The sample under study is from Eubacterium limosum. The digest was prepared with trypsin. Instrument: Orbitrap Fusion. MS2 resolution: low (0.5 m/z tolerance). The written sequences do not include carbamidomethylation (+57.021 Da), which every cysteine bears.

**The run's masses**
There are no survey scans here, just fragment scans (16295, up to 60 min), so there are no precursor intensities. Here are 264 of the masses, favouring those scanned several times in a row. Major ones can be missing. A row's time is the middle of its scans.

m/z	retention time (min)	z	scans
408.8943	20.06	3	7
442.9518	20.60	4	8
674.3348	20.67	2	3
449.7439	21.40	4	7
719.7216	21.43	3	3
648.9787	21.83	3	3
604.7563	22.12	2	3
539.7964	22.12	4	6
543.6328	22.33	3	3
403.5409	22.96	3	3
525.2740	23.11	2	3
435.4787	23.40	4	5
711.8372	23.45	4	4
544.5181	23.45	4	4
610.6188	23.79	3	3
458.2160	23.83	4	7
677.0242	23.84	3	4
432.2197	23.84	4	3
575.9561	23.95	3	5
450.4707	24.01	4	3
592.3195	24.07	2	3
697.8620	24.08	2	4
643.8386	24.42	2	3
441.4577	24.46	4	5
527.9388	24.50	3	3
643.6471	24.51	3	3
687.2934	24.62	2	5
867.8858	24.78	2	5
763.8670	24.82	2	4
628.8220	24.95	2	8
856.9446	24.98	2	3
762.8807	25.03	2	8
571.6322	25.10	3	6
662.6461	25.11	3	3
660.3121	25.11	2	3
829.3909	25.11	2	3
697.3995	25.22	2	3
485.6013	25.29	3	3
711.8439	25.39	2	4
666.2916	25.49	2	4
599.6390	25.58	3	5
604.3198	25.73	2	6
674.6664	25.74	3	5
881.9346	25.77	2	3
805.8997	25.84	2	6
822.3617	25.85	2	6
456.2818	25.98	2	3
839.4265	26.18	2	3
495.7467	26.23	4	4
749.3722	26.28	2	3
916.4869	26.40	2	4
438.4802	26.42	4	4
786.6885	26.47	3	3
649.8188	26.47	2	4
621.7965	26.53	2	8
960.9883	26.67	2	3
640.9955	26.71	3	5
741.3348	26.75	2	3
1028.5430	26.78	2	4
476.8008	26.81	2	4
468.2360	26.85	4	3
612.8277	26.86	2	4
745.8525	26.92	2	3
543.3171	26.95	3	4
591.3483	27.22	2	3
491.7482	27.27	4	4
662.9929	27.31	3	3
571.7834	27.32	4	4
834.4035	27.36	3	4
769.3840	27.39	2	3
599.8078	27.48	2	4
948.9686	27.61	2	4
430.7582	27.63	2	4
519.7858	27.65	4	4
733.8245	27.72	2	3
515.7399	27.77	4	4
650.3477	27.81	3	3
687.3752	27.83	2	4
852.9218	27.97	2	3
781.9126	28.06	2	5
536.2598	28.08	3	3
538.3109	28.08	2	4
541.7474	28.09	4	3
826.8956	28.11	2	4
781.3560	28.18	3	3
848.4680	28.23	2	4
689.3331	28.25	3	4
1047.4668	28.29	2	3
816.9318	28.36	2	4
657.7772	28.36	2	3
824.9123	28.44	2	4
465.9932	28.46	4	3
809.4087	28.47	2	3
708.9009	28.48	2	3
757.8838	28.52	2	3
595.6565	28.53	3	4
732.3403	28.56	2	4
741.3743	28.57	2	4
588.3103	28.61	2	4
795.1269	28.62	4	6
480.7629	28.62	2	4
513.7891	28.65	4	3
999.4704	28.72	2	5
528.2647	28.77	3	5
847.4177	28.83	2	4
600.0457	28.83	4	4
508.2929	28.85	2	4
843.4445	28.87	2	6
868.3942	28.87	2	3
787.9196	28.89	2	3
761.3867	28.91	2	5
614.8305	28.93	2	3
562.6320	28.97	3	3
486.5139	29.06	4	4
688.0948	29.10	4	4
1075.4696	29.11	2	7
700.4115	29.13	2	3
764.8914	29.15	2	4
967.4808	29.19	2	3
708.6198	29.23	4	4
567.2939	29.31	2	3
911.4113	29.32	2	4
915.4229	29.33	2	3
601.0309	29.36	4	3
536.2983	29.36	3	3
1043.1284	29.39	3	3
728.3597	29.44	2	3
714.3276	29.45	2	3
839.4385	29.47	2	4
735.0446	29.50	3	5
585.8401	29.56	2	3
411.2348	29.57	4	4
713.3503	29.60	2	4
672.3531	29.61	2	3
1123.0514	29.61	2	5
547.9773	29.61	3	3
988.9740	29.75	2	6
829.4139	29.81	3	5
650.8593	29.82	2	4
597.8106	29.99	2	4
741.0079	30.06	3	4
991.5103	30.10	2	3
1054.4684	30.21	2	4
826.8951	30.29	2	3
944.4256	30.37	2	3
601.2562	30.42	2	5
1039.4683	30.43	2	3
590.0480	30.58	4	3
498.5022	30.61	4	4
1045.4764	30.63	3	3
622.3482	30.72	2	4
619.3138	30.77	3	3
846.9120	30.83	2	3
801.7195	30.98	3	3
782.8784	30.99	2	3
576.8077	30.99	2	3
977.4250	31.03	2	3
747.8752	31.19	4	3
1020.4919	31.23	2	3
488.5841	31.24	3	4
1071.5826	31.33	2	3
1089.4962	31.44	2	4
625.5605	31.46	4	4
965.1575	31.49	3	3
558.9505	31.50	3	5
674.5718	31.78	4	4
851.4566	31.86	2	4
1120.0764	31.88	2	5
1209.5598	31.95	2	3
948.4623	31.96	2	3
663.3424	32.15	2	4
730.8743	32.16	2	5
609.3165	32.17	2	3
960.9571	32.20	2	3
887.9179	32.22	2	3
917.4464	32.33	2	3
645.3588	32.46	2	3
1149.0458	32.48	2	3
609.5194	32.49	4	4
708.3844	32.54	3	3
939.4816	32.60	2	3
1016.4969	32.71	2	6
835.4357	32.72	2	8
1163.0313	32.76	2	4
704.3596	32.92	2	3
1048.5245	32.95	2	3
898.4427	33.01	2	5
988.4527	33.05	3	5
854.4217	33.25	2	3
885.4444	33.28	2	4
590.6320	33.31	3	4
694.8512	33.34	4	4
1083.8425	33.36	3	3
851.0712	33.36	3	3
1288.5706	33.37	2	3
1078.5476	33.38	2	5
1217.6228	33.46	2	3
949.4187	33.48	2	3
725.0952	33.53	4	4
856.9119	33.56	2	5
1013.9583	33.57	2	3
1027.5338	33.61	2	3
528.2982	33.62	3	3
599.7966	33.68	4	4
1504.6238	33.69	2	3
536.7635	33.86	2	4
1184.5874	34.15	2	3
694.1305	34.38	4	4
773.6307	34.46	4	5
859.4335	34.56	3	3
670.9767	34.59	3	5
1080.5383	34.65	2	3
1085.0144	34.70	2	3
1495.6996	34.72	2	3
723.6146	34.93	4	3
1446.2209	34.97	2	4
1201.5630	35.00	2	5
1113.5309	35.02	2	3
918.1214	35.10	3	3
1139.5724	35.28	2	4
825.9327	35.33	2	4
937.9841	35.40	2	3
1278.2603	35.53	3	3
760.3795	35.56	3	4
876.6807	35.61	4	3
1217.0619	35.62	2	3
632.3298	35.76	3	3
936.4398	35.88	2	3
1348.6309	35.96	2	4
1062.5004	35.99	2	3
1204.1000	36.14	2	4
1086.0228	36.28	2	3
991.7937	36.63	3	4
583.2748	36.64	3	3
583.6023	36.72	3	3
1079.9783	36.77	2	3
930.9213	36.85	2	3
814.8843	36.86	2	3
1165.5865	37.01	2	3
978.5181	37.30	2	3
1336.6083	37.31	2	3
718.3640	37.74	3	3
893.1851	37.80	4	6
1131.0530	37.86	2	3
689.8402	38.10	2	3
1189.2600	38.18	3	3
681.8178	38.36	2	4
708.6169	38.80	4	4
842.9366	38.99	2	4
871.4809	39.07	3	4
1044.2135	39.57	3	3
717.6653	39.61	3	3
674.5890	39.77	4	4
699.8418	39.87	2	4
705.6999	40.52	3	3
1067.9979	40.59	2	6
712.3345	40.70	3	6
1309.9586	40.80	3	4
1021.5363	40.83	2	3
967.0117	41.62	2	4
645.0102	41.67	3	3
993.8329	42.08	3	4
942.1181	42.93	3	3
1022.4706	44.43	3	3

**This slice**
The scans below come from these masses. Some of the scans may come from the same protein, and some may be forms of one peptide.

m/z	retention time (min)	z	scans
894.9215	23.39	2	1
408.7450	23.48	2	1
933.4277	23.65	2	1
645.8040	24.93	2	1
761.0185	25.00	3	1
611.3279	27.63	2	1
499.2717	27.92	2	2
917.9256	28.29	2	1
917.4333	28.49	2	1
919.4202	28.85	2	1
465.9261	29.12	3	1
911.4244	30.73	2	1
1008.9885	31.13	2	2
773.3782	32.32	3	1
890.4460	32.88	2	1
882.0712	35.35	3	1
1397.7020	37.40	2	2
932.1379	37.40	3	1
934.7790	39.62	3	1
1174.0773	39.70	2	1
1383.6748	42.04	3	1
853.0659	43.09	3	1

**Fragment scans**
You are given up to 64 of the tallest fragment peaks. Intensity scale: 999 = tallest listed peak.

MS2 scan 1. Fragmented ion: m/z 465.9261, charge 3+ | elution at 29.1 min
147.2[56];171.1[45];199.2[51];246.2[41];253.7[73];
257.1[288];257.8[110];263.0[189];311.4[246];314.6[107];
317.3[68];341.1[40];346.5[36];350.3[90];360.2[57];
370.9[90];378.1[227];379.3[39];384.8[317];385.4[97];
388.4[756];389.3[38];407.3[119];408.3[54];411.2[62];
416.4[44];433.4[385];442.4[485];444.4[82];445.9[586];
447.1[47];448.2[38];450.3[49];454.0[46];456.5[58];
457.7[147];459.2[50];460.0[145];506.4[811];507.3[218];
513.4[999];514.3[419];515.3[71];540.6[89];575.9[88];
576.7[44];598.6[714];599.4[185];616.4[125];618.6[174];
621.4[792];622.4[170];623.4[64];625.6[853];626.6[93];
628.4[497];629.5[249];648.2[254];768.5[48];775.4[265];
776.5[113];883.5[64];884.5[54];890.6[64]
Annotation:
y1 147.2
y2 246.2
b5 2+ 253.7
b6 2+ 311.4
y6 2+ 314.6
y3 317.3
b3 350.3
b7 2+ 384.8
y7 2+ 388.4
b4 407.3
y4 416.4
b8-H2O 2+ 433.4
b8 2+ 442.4
y8 2+ 445.9
precursor-H2O 3+ 460.0
b5 506.4
b5 iso1 507.3
y5 513.4
y5 iso1 514.3
b10 2+ 540.6
b11 2+ 575.9
b12-H2O 2+ 616.4
b6 621.4
b6 iso1 622.4
b12 2+ 625.6
y6 628.4
y6 iso1 629.5
b7 768.5
y7 775.4
y7 iso1 776.5
b8 883.5
y8 890.6
Best match: HVIGVDFDPVAVK
Certainty: very strong, 99%
Could also be: none in contention
Protein: Ribosomal protein L11 methyltransferase (prmA, A0AAC9QV57)

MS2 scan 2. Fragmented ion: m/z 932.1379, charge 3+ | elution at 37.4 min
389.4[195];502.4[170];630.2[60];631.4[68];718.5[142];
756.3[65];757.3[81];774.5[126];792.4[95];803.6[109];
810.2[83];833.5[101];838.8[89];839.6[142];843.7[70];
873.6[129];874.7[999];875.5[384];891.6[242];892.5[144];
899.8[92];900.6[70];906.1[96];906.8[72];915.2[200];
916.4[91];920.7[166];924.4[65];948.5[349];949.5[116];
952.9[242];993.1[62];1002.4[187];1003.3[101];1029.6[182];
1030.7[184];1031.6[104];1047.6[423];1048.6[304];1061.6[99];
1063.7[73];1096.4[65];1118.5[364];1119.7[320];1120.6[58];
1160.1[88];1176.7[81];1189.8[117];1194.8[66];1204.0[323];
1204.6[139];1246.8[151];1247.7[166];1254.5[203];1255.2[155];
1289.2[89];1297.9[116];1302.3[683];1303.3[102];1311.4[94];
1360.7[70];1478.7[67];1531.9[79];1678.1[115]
Annotation:
y3 389.4
y4 502.4
y5 631.4
y6 718.5
y15 2+ or b7-H2O 774.5
b7 792.4
b16 2+ 803.6
y16 2+ 810.2
y7 833.5
b17 2+ 838.8
b8-H2O 873.6
y17 2+ 874.7
b8 891.6
b8 iso1 892.5
b19-H2O 2+ or y18-H2O 2+ 915.2
y8 or b9 948.5
y19 2+ 952.9
y20-H2O 2+ 993.1
y20 2+ 1002.4
b10-H2O 1029.6
b10 1047.6
b10 iso1 1048.6
y9 1061.6
y10 1118.5
y10 iso1 1119.7
b11 1176.7
y11 1189.8
b24-H2O 2+ 1194.8
b24 2+ 1204.0
y12 1246.8
b12 1247.7
b25 2+ 1254.5
y25 2+ 1297.9
Best match: SIYLDSIVGVEAETAGAGIDDSEITIR
Certainty: very strong, 99%
Could also be: none in contention
Protein: Bacterial Pleckstrin homology domain-containing protein (B2M23_00195, A0AAC9QY25)

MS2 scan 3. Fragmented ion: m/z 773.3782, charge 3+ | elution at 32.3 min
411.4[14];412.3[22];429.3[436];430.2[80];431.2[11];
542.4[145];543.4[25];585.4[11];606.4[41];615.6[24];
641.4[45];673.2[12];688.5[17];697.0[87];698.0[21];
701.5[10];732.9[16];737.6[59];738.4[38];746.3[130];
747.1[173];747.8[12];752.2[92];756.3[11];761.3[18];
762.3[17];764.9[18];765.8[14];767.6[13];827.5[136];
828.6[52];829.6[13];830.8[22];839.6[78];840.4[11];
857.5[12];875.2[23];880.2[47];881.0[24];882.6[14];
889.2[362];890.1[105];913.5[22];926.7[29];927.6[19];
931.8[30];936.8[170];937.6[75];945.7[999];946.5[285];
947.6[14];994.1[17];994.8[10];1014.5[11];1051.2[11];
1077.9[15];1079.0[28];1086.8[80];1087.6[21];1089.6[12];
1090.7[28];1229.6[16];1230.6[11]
Annotation:
y4-NH3 412.3
y4 429.3
y4 iso1 430.2
y5 542.4
y5 iso1 543.4
b11-H2O 2+ 606.4
y6 641.4
b12 2+ 697.0
b13 2+ 746.3
y8 827.5
y8 iso1 828.6
b15 2+ 839.6
b16 2+ 889.2
y9 926.7
y9 iso1 927.6
b17-H2O 2+ 936.8
b17 2+ 945.7
b20 2+ 1086.8
y10 1089.6
Best match: HSNVFDWQGSAYVGEVIPNAK
Certainty: very strong, 99%
Could also be: none in contention
Protein: Alpha/beta hydrolase (B2M23_19705, A0AAC9QY62)

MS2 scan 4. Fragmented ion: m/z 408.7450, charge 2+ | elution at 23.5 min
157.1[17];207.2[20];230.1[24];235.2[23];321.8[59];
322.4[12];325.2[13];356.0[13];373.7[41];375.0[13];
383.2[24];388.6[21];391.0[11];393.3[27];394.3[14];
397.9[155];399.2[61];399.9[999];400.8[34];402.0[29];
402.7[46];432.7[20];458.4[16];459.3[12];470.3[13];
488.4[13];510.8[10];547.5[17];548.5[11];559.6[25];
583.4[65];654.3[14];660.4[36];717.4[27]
Annotation:
a3 230.1
y6-H2O 2+ 321.8
precursor-H2O 2+ 399.9
y6 660.4
y7 717.4
Best match: VGTALLDK
Certainty: very strong, 99%
Could also be: none in contention
Protein: phosphoenolpyruvate--glycerone phosphotransferase (dhaL, A0AAC9QR66)

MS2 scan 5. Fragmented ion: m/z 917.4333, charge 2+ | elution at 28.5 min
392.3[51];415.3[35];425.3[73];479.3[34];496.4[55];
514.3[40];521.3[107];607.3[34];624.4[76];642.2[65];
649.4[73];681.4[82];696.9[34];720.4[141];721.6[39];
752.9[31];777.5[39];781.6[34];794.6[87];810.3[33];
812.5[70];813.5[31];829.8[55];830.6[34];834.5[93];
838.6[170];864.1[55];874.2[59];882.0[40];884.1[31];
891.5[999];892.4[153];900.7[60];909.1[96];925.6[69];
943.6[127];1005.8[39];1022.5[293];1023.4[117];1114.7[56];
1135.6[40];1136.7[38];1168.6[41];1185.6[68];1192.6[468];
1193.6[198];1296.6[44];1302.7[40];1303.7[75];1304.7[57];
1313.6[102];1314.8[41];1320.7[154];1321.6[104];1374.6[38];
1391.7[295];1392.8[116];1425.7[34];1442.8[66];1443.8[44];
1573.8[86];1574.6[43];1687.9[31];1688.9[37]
Annotation:
y3 392.3
a6 415.3
b6-H2O 425.3
b7-H2O 496.4
b7 514.3
y4 521.3
b8-H2O 624.4
y5 649.4
b9-H2O 681.4
y6 720.4
y14 2+ 752.9
y15 2+ 781.6
b10-H2O 794.6
b10 812.5
b10 iso1 813.5
y7 834.5
y17 2+ 838.6
y8 891.5
y8 iso1 892.4
b11-H2O 925.6
b11 943.6
y9 1022.5
y9 iso1 1023.4
b13 1114.7
y10 1135.6
b14-NH3 1168.6
b14 1185.6
y11 1192.6
y11 iso1 1193.6
b15-NH3 1296.6
y12-H2O 1302.7
y12-NH3 1303.7
y12-NH3 iso1 1304.7
b15 1313.6
b15 iso1 1314.8
y12 1320.7
y12 iso1 1321.6
y13-NH3 1374.6
y13 1391.7
y13 iso1 1392.8
b16-NH3 1425.7
b16 1442.8
b16 iso1 1443.8
b17 1573.8
b17 iso1 1574.6
b18 1687.9
b18 iso1 1688.9
Best match: SAGGGIAQGLMGNAQEMNK
Certainty: very strong, 99%
Could also be: none in contention
Protein: Bacterial Pleckstrin homology domain-containing protein (B2M23_00195, A0AAC9QY25)

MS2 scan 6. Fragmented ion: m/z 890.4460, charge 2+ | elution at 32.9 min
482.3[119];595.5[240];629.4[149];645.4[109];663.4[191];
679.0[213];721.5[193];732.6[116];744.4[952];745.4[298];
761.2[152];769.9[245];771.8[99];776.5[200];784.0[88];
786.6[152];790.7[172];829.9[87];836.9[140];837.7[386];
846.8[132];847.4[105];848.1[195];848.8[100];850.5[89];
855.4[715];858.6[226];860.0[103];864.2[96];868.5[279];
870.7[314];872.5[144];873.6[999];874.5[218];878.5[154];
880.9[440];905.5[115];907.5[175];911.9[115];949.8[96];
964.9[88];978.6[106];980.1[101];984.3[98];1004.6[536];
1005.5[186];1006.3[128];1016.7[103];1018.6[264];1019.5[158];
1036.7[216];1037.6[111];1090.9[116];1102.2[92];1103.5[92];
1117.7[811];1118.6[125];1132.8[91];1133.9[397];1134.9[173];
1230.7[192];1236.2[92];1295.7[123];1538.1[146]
Annotation:
y7-H2O 629.4
b6-H2O 645.4
b6 663.4
y8 744.4
y8 iso1 745.4
b7 776.5
y9 873.6
y9 iso1 874.5
precursor-H2O 2+ 880.9
b8 907.5
y10 1004.6
y10 iso1 1005.5
b9-H2O 1018.6
b9-H2O iso1 1019.5
b9 1036.7
b9 iso1 1037.6
y11 1117.7
y11 iso1 1118.6
y12 1230.7
Best match: YSLDAILMEPSGTASPK
Certainty: strong, 90%
Could also be: none in contention
Protein: GTP-binding protein (PTZ04_09220, A0ABT5UR49)

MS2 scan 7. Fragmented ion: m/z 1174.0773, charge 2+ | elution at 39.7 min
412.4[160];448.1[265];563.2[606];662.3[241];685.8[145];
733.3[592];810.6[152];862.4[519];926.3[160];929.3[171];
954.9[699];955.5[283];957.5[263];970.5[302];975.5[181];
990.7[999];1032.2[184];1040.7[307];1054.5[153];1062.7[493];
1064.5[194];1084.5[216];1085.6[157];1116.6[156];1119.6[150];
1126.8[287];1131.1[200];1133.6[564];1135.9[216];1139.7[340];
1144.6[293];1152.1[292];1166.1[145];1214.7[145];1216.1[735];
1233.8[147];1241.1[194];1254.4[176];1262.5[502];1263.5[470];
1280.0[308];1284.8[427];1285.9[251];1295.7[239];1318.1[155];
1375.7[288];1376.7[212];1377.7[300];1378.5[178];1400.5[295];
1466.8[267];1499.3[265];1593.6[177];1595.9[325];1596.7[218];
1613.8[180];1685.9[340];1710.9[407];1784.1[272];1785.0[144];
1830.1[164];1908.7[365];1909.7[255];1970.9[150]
Annotation:
y4 448.1
y5 563.2
y6 662.3
y7 733.3
y8 862.4
y9-H2O 957.5
y9 975.5
y10 1062.7
b10 1084.5
b10 iso1 1085.6
y11-NH3 1116.6
y11 1133.6
y12 1262.5
y12 iso1 1263.5
b12 1284.8
b12 iso1 1285.9
y13 1375.7
y13 iso1 1376.7
b14-H2O 1466.8
b15 1613.8
b17 1784.1
b17 iso1 1785.0
Best match: ALTAEEWAVLEASLEAVDADSR selected as M+1
Certainty: strong, 90%
Could also be: none in contention
Protein: X-X-X-Leu-X-X-Gly heptad repeat-containing protein (B2M23_12370, A0AAC9W3N9)

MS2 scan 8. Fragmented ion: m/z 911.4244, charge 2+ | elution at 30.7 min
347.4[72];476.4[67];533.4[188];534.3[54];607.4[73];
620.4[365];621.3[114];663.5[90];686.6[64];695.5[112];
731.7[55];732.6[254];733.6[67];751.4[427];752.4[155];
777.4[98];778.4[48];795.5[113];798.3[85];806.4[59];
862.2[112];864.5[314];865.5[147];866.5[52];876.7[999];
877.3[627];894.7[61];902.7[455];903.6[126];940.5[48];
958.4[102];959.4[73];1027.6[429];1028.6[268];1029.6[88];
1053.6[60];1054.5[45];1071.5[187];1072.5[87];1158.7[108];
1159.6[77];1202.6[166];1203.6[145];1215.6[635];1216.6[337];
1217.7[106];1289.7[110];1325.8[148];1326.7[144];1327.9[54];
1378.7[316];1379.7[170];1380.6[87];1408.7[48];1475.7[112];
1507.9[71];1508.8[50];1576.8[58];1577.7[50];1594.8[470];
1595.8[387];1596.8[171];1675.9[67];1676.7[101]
Annotation:
y3 347.4
y4 476.4
y5 533.4
y5 iso1 534.3
b5 607.4
y6 620.4
y6 iso1 621.3
y7 751.4
y7 iso1 752.4
b7-H2O 777.4
b7 795.5
y15 2+ 862.2
y8 864.5
y8 iso1 865.5
precursor-H2O 2+ 902.7
b8-H2O 940.5
b8 958.4
b8 iso1 959.4
y9 1027.6
y9 iso1 1028.6
b9-H2O 1053.6
b9 1071.5
b9 iso1 1072.5
y10 1158.7
y10 iso1 1159.6
b10 1202.6
b10 iso1 1203.6
y11 1215.6
y11 iso1 1216.6
b11 1289.7
y12 1378.7
y12 iso1 1379.7
b13 1475.7
y13 1507.9
y13 iso1 1508.8
y14 1594.8
y14 iso1 1595.8
b15 1675.9
Best match: VQSEYGMYLMSGETVK
Certainty: very strong, 99%
Could also be: none in contention
Protein: Bacterial Pleckstrin homology domain-containing protein (B2M23_00195, A0AAC9QY25)

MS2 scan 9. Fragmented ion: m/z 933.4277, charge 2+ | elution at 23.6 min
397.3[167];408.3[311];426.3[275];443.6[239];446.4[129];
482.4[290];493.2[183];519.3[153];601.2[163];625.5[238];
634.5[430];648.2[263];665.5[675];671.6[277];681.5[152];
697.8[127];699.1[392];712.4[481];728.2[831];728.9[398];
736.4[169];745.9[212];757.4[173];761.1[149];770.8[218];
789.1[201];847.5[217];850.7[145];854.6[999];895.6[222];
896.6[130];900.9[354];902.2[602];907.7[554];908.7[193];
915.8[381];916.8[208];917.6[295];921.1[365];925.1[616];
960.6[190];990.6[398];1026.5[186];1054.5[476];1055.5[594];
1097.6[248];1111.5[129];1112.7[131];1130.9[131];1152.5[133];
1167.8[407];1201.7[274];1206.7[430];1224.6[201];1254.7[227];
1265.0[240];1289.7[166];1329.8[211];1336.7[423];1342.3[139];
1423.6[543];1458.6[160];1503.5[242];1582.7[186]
Against scan 5, the neutral mass is about 31.99 Da heavier. Moved by the same mass, divided by the ion's charge: scan 5's y9 to 1054.5, y10 to 1167.8, y11 to 1224.6, y13 to 1423.6, y17 2+ to 854.6.
Annotation:
y3 408.3
b8-NH3 625.5
y5 665.5
b9-H2O 681.5
y13 2+ 712.4
y6 736.4
y7 850.7
y17 2+ 854.6
y8 907.7
y8 iso1 908.7
y9 1054.5
b13-H2O 1112.7
y10 1167.8
b14 1201.7
y11 1224.6
b15 1329.8
y13 1423.6
b16 1458.6
Best match: SAGGGIAQGLM[+15.9949]GNAQEM[+15.9949]NK
Certainty: very strong, 99%
Could also be: none in contention
Protein: Bacterial Pleckstrin homology domain-containing protein (B2M23_00195, A0AAC9QY25)

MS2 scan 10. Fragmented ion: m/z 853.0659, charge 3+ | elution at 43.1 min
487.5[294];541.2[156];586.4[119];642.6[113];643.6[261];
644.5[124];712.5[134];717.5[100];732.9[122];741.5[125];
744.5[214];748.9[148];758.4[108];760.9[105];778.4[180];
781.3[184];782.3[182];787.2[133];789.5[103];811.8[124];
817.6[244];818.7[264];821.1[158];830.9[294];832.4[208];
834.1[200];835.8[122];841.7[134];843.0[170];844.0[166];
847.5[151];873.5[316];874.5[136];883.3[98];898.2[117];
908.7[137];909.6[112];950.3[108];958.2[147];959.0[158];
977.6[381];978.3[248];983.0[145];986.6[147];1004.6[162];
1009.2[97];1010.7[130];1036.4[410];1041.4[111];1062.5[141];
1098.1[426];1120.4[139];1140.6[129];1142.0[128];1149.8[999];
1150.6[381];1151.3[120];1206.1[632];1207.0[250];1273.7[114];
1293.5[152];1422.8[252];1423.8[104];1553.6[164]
Annotation:
y4 487.5
b6 541.2
y5 586.4
y6 643.6
y6 iso1 644.5
y7 744.5
b8 789.5
b15-H2O 2+ 834.1
b15 2+ 843.0
y8 873.5
y8 iso1 874.5
b17 2+ 958.2
y16 2+ 959.0
b18-H2O 2+ 977.6
b18 2+ or y9-H2O 986.6
y9 1004.6
y17 2+ 1009.2
b21-H2O 2+ 1140.6
b21 2+ 1149.8
b22 2+ 1206.1
b12 1293.5
b13 1422.8
b13 iso1 1423.8
b14 1553.6
Best match: GPDDGVTFDEFIEMMETGVNIIK
Certainty: very strong, 99%
Could also be: none in contention
Protein: phosphoenolpyruvate--glycerone phosphotransferase (dhaL, A0AAC9QR66)

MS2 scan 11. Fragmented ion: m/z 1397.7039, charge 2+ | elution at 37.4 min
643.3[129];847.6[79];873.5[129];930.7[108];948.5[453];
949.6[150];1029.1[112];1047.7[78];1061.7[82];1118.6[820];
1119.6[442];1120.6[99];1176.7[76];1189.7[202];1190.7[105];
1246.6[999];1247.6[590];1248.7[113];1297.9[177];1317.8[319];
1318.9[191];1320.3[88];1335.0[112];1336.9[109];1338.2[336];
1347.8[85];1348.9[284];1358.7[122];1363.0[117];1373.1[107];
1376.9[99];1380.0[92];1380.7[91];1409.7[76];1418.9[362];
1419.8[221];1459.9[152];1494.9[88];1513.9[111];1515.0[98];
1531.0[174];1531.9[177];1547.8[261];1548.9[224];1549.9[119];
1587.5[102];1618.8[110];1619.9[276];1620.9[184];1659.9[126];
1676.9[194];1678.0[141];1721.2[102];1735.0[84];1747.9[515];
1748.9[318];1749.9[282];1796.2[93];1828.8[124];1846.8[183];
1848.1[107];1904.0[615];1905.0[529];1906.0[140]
Same neutral mass as scan 2, at another charge and at about the same time. Recurring here: scan 2's b10, b11, y9, y10, y11, y12 and y25 2+.
Annotation:
b8-H2O 873.5
b9-H2O 930.7
y8 or b9 948.5
b10 1047.7
y9 1061.7
y10 1118.6
y10 iso1 1119.6
b11 1176.7
y11 1189.7
y11 iso1 1190.7
y12 1246.6
y25 2+ 1297.9
y13 1317.8
y13 iso1 1318.9
b13-H2O 1358.7
b13 1376.9
y14 1418.9
y14 iso1 1419.8
b14-H2O 1459.9
b15-H2O or y15-NH3 1531.0
y15 1547.8
y16 1618.8
b17 1676.9
b17 iso1 1678.0
y17 1747.9
y17 iso1 1748.9
y18 or b19 1846.8
y19 1904.0
y19 iso1 1905.0
Best match: SIYLDSIVGVEAETAGAGIDDSEITIR
Certainty: very strong, 99%
Could also be: none in contention
Protein: Bacterial Pleckstrin homology domain-containing protein (B2M23_00195, A0AAC9QY25)

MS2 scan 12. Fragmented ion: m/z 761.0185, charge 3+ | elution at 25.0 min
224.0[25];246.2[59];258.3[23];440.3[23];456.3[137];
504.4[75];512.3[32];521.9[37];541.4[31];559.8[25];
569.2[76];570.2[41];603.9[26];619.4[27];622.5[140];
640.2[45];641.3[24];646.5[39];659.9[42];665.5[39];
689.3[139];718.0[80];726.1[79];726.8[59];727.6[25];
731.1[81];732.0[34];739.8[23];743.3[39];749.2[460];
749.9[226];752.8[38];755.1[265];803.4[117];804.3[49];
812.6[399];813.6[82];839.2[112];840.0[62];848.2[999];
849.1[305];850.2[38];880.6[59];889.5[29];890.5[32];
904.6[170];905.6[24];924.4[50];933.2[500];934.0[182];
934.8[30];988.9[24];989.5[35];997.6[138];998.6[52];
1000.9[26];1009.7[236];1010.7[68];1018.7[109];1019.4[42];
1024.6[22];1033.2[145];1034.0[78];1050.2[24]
Annotation:
y2 246.2
b5-H2O 456.3
y4 504.4
y5 619.4
y17 3+ 622.5
y11 2+ 646.5
b14-H2O 2+ 731.1
precursor-H2O 3+ 755.1
y7 803.4
y7 iso1 804.3
y14 2+ 812.6
y15-H2O 2+ 839.2
y15 2+ 848.2
b17 2+ 889.5
y8 904.6
y8 iso1 905.6
y17 2+ 933.2
y18 2+ 997.6
b19-H2O 2+ 1009.7
b19 2+ 1018.7
y19 2+ 1033.2
Best match: ESAEGLATACLHHTPSDEEVK
Certainty: very strong, 99%
Could also be: none in contention
Protein: Alpha/beta hydrolase (B2M23_19705, A0AAC9QY62)

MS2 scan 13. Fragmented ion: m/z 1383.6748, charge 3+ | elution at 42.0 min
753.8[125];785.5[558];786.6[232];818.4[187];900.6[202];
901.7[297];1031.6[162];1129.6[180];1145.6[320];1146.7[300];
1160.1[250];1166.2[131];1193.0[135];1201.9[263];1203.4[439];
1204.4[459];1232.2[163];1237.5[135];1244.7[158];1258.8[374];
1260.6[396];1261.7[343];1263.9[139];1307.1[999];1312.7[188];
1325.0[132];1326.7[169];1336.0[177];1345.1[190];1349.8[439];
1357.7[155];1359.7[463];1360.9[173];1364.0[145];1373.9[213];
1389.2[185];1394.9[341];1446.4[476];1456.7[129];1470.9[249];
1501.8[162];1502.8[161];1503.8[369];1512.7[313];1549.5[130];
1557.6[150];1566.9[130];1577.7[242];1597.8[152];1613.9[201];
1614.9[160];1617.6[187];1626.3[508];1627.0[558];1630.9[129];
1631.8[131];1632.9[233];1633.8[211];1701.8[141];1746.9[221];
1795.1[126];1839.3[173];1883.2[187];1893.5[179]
Annotation:
y7 785.5
y7 iso1 786.6
y8 900.6
y9 1031.6
b11 1129.6
y10 1145.6
y11 1258.8
b12 1260.6
b12 iso1 1261.7
y23 2+ 1325.0
y24 2+ 1389.2
b26 2+ 1446.4
b14 1501.8
b15 1630.9
b15 iso1 1631.8
y28 2+ 1632.9
Best match: GVVIESGENLMMIQEDPTINYIDESILNMDPDVSVIR
Certainty: strong, 90%
Could also be: none in contention
Protein: Ribosomal protein L11 methyltransferase (prmA, A0AAC9QV57)

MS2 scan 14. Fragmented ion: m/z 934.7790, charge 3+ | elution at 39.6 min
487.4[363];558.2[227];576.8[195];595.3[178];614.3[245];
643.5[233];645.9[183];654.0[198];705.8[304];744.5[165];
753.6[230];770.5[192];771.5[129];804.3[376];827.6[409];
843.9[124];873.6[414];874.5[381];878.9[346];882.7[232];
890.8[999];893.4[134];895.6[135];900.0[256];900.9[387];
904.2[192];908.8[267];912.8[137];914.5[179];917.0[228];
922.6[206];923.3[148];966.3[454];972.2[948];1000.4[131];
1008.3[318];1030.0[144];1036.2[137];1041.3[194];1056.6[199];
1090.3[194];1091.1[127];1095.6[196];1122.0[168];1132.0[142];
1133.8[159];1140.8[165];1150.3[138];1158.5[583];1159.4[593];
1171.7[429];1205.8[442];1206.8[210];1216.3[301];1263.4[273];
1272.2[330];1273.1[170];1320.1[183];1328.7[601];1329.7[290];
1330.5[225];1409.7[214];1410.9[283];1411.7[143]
Against scan 10, the neutral mass is about 245.14 Da heavier. Recurring here: scan 10's y4, y6, y7 and y8. Moved by the same mass, divided by the ion's charge: that scan's b21 2+ to 1272.2 (b23 2+ here), b22 2+ to 1328.7 (b24 2+ here).
Annotation:
y4 487.4
b6 614.3
y6 643.5
y7 744.5
b8 770.5
y8 873.6
b16 2+ 900.0
b18 2+ 1030.0
b21 2+ 1158.5
b23 2+ 1272.2
b24 2+ 1328.7
b13 1409.7
Best match: TKGPDDGVTFDEFIEM[+15.9949]METGVNIIK
Certainty: strong, 90%
Could also be: TKGPDDGVTFDEFIEMM[+15.9949]ETGVNIIK - very weak, 10%
Positional isomers that this scan does not fully resolve.
Protein: phosphoenolpyruvate--glycerone phosphotransferase (dhaL, A0AAC9QR66)

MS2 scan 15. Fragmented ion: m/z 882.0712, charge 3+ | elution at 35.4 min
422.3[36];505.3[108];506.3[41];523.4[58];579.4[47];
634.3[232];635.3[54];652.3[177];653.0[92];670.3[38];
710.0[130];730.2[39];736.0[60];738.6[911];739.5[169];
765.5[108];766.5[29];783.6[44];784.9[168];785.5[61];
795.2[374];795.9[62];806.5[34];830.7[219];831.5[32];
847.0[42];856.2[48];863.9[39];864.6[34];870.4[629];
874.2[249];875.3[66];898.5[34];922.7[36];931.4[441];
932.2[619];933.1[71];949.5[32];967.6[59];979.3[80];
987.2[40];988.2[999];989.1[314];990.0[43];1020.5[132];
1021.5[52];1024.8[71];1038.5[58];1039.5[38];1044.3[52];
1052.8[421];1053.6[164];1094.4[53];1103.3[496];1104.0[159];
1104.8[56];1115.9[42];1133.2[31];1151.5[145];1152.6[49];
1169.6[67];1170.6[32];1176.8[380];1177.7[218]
Annotation:
y5 579.4
y12 2+ or b5-H2O 652.3
b5 670.3
y13 2+ 710.0
y14 2+ 738.6
b6-H2O 765.5
b6-H2O iso1 766.5
y22 3+ 784.9
y15 2+ 795.2
y7 806.5
y16 2+ 830.7
y17 2+ 874.2
b7 898.5
y18 2+ 931.4
y19-H2O 2+ 979.3
y19 2+ 988.2
b9-H2O 1038.5
b9-H2O iso1 1039.5
y20 2+ 1052.8
y21 2+ 1103.3
b10-H2O 1151.5
b10-H2O iso1 1152.6
b10 1169.6
b10 iso1 1170.6
y22 2+ 1176.8
Best match: EYFTELDSAIGDGDHGMNLSIGFR
Certainty: very strong, 99%
Could also be: none in contention
Protein: phosphoenolpyruvate--glycerone phosphotransferase (dhaL, A0AAC9QR66)

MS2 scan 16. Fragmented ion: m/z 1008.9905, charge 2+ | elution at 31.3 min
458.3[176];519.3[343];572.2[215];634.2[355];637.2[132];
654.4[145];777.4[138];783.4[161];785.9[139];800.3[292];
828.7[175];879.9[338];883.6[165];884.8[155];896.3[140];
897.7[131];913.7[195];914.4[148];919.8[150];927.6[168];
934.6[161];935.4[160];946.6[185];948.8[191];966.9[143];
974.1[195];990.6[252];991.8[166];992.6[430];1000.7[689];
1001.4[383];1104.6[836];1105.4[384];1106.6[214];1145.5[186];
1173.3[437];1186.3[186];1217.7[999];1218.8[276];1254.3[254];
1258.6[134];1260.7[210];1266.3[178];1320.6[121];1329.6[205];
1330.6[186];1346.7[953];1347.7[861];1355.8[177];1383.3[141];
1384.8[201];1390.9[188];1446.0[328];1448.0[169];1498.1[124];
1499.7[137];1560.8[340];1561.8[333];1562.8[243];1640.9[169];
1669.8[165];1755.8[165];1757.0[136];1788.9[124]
Annotation:
y5 519.3
b5 572.2
y6 634.2
b6-NH3 654.4
b7-NH3 783.4
b7 800.3
b8 913.7
y9 990.6
y10 1104.6
y11 1217.7
y11 iso1 1218.8
y12-NH3 1329.6
y12-NH3 iso1 1330.6
y12 1346.7
y12 iso1 1347.7
a12 1355.8
y13 1446.0
y14 1560.8
y14 iso1 1561.8
b16 1755.8
b16 iso1 1757.0
Best match: TQNIDVEINDQIDSAVDK
Certainty: very strong, 99%
Could also be: none in contention
Protein: X-X-X-Leu-X-X-Gly heptad repeat-containing protein (B2M23_12370, A0AAC9W3N9)

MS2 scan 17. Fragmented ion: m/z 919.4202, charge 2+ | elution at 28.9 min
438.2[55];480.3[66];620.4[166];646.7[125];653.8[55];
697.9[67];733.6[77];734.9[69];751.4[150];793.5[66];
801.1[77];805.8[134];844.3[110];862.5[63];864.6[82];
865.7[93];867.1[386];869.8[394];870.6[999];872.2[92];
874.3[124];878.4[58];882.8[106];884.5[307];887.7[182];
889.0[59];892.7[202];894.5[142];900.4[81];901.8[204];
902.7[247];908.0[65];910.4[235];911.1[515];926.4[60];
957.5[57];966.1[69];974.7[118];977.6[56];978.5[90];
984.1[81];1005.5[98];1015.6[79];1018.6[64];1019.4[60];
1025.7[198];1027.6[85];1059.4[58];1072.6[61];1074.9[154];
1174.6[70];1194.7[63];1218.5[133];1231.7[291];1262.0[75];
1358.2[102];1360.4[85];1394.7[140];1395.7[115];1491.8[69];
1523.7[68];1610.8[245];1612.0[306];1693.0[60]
Compared with scan 8, the neutral mass is about 15.99 Da heavier. Shared peaks include scan 8's y6, y7, y8 and y9. Shifted by that mass: scan 8's b10 to 1218.5, b13 to 1491.8, y10 to 1174.6, y11 to 1231.7, y12 to 1394.7.
Annotation:
y6 620.4
y12 2+ 697.9
y7 751.4
b7-H2O 793.5
y14 2+ 805.8
y8 864.6
y15 2+ 869.8
precursor-H2O 2+ 910.4
b8-NH3 957.5
y9 1027.6
y10 1174.6
b10 1218.5
y11 1231.7
y12 1394.7
y12 iso1 1395.7
b13 1491.8
y13 1523.7
y14 1610.8
y14 iso1 1612.0
Best match: VQSEYGM[+15.9949]YLMSGETVK
Certainty: very strong, 99%
Could also be: none in contention
Protein: Bacterial Pleckstrin homology domain-containing protein (B2M23_00195, A0AAC9QY25)

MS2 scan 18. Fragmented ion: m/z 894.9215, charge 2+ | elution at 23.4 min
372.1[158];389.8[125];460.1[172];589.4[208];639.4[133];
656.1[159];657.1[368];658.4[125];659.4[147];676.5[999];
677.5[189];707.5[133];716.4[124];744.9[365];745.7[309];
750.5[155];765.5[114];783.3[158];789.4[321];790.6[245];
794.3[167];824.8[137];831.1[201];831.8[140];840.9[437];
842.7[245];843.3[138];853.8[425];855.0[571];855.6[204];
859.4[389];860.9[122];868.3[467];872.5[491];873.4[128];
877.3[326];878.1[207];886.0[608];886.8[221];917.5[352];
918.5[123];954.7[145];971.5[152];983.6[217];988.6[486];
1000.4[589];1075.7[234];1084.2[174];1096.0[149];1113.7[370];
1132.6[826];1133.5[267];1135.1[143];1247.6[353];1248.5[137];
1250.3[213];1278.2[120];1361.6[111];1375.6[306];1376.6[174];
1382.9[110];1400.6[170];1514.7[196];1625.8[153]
Annotation:
y4 460.1
y5 589.4
b7-H2O 639.4
b7 657.1
y6-NH3 659.4
y6 676.5
y6 iso1 677.5
y14 2+ 744.9
b9-H2O 783.3
y7 789.4
y16 2+ 831.1
b10 872.5
b10 iso1 873.4
precursor-H2O 2+ 886.0
y8 917.5
y8 iso1 918.5
y9-NH3 971.5
y9 988.6
b11 1000.4
y10 1075.7
b12 1113.7
y11 1132.6
y11 iso1 1133.5
y12 1247.6
y12 iso1 1248.5
y13 1375.6
y13 iso1 1376.6
b15 1400.6
b16 1514.7
b17-NH3 1625.8
Best match: GAGDLQDGSAQLSEANQK
Certainty: very strong, 99%
Could also be: none in contention
Protein: X-X-X-Leu-X-X-Gly heptad repeat-containing protein (B2M23_12370, A0AAC9W3N9)

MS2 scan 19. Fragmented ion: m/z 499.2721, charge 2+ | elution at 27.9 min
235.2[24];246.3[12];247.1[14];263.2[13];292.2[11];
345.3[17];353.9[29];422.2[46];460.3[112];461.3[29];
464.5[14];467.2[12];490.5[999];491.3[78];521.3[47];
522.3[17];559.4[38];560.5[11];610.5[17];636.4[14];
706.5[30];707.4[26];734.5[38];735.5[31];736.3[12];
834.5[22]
Annotation:
y2 246.3
b2 292.2
y3 345.3
y6 2+ 353.9
b3-NH3 422.2
y4 460.3
y4 iso1 461.3
precursor-H2O 2+ 490.5
b4-NH3 521.3
b4-NH3 iso1 522.3
y5 559.4
y5 iso1 560.5
y6 706.5
b6-H2O 734.5
b7-NH3 834.5
Best match: QYFVDVVK
Certainty: very strong, 99%
Could also be: none in contention
Protein: phosphoenolpyruvate--glycerone phosphotransferase (dhaL, A0AAC9QR66)

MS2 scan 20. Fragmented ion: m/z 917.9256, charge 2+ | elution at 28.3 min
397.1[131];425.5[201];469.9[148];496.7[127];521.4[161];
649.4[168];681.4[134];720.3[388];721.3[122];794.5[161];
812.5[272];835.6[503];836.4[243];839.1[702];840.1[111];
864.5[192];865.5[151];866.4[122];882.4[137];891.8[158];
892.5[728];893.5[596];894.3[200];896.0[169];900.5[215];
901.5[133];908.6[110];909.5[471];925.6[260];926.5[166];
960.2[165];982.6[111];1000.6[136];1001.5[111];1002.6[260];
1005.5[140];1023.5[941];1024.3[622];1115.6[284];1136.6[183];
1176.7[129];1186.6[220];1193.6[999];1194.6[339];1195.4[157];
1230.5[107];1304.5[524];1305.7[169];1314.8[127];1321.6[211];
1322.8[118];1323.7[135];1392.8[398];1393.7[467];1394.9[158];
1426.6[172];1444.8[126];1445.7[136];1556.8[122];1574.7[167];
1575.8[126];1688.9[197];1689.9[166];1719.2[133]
Relative to scan 5, the neutral mass is about 0.98 Da heavier. The peaks in common include scan 5's b10, y4, y5 and y6.
Annotation:
y4 521.4
y5 649.4
b9-H2O 681.4
y6 720.3
y6 iso1 721.3
b10-H2O 794.5
b10 812.5
y7 835.6
y7 iso1 836.4
y17 2+ 839.1
y8 892.5
b11-H2O 925.6
b12-H2O 982.6
b12 1000.6
y9-H2O 1005.5
y9 1023.5
y9 iso1 1024.3
b13 1115.6
y10 1136.6
b14 1186.6
y11 1193.6
y11 iso1 1194.6
b15 1314.8
y12 1321.6
y12 iso1 1322.8
y13 1392.8
b16-NH3 1426.6
b17-H2O 1556.8
b17 1574.7
b17 iso1 1575.8
b18 1688.9
b18 iso1 1689.9
Best match: SAGGGIAQGLMGN[+0.9840]AQEMNK
Certainty: very strong, 98%
Could also be: none in contention
Protein: Bacterial Pleckstrin homology domain-containing protein (B2M23_00195, A0AAC9QY25)

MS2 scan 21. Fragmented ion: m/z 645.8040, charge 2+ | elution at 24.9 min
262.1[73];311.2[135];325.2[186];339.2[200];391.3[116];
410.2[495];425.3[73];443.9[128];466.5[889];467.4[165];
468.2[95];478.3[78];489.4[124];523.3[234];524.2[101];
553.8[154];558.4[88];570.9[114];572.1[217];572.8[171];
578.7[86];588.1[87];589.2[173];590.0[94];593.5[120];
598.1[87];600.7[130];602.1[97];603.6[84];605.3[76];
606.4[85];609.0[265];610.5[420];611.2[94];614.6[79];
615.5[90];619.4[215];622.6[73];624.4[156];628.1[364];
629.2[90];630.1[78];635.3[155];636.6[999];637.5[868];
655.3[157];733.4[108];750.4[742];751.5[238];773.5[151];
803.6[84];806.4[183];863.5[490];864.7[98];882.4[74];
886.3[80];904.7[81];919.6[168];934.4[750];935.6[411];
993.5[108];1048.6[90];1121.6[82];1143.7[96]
Annotation:
y2 262.1
b3-H2O 339.2
y3 391.3
b4-H2O 410.2
b5-H2O 523.3
b5-H2O iso1 524.2
b6 655.3
y6 750.4
y7 863.5
y7 iso1 864.7
b8-H2O 882.4
y8 934.4
y8 iso1 935.6
y10-H2O 1143.7
Best match: ENIALNNMEDK
Certainty: very strong, 99%
Could also be: none in contention
Protein: Ribosomal protein L11 methyltransferase (prmA, A0AAC9QV57)

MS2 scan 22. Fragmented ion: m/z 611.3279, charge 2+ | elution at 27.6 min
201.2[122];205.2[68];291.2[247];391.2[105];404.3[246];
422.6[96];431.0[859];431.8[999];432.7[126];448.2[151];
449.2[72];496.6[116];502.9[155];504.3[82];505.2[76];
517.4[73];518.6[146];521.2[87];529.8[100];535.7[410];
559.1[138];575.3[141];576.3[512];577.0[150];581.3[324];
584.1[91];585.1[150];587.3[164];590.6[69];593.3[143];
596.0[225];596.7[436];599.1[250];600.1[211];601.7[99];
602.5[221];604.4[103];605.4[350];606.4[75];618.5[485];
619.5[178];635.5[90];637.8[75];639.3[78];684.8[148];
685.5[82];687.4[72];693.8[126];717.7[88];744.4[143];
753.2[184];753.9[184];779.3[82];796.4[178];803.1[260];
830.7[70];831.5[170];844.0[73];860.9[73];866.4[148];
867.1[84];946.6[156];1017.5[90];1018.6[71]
Annotation:
b2 205.2
y3 291.2
b4 391.2
y4 404.3
y5 517.4
b6-NH3 587.3
precursor-H2O 2+ 602.5
b6 604.4
y6 618.5
y6 iso1 619.5
b7-H2O 687.4
y8 831.5
y9 946.6
y10 1017.5
Best match: FGADNVTIISGK
Certainty: very strong, 99%
Could also be: none in contention
Protein: Precorrin-6Y C5,15-methyltransferase (Decarboxylating) subunit CbiT (cbiT, A0ABT5USV8)

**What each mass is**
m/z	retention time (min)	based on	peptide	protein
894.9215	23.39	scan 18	GAGDLQDGSAQLSEANQK	X-X-X-Leu-X-X-Gly heptad repeat-containing protein (A0AAC9W3N9)
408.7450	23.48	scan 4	VGTALLDK	dhaL
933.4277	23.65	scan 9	SAGGGIAQGLM[+15.9949]GNAQEM[+15.9949]NK	Bacterial Pleckstrin homology domain-containing protein (A0AAC9QY25)
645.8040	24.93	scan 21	ENIALNNMEDK	prmA
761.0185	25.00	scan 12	ESAEGLATACLHHTPSDEEVK	Alpha/beta hydrolase (A0AAC9QY62)
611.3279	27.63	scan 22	FGADNVTIISGK	cbiT
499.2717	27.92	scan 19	QYFVDVVK	dhaL
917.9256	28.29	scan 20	SAGGGIAQGLMGN[+0.9840]AQEMNK	Bacterial Pleckstrin homology domain-containing protein (A0AAC9QY25)
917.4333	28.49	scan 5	SAGGGIAQGLMGNAQEMNK	Bacterial Pleckstrin homology domain-containing protein (A0AAC9QY25)
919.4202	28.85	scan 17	VQSEYGM[+15.9949]YLMSGETVK	Bacterial Pleckstrin homology domain-containing protein (A0AAC9QY25)
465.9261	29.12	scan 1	HVIGVDFDPVAVK	prmA
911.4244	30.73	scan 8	VQSEYGMYLMSGETVK	Bacterial Pleckstrin homology domain-containing protein (A0AAC9QY25)
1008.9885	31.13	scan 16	TQNIDVEINDQIDSAVDK	X-X-X-Leu-X-X-Gly heptad repeat-containing protein (A0AAC9W3N9)
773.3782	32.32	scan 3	HSNVFDWQGSAYVGEVIPNAK	Alpha/beta hydrolase (A0AAC9QY62)
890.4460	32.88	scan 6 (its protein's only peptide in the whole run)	YSLDAILMEPSGTASPK	GTP-binding protein (A0ABT5UR49) (rests on one peptide)
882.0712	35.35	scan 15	EYFTELDSAIGDGDHGMNLSIGFR	dhaL
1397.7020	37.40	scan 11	SIYLDSIVGVEAETAGAGIDDSEITIR	Bacterial Pleckstrin homology domain-containing protein (A0AAC9QY25)
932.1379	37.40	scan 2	SIYLDSIVGVEAETAGAGIDDSEITIR	Bacterial Pleckstrin homology domain-containing protein (A0AAC9QY25)
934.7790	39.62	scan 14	TKGPDDGVTFDEFIEM[+15.9949]METGVNIIK (site uncertain)	dhaL
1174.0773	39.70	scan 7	ALTAEEWAVLEASLEAVDADSR selected as M+1	X-X-X-Leu-X-X-Gly heptad repeat-containing protein (A0AAC9W3N9)
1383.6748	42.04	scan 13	GVVIESGENLMMIQEDPTINYIDESILNMDPDVSVIR	prmA
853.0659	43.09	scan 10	GPDDGVTFDEFIEMMETGVNIIK	dhaL

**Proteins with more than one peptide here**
- Scans 1, 13 and 21: 3 peptides of Ribosomal protein L11 methyltransferase (prmA, A0AAC9QV57). These scans cover residues 29-65, 199-211 and 215-225 of its 314 residues.
- Scans 2, 5, 8, 9, 11, 17 and 20: 3 peptides of Bacterial Pleckstrin homology domain-containing protein (B2M23_00195, A0AAC9QY25). These scans cover residues 7-25, 28-43 and 77-103 of its 150 residues.
- Scans 3 and 12: 2 peptides of Alpha/beta hydrolase (B2M23_19705, A0AAC9QY62). These scans cover residues 156-176 and 220-240 of its 269 residues.
- Scans 4, 10, 14, 15 and 19: 5 peptides of phosphoenolpyruvate--glycerone phosphotransferase (dhaL, A0AAC9QR66). These scans cover residues 9-16, 27-50, 71-78 and 100-124 of its 215 residues.
- Scans 7, 16 and 18: 3 peptides of X-X-X-Leu-X-X-Gly heptad repeat-containing protein (B2M23_12370, A0AAC9W3N9). These scans cover residues 472-493, 614-631 and 692-709 of its 768 residues.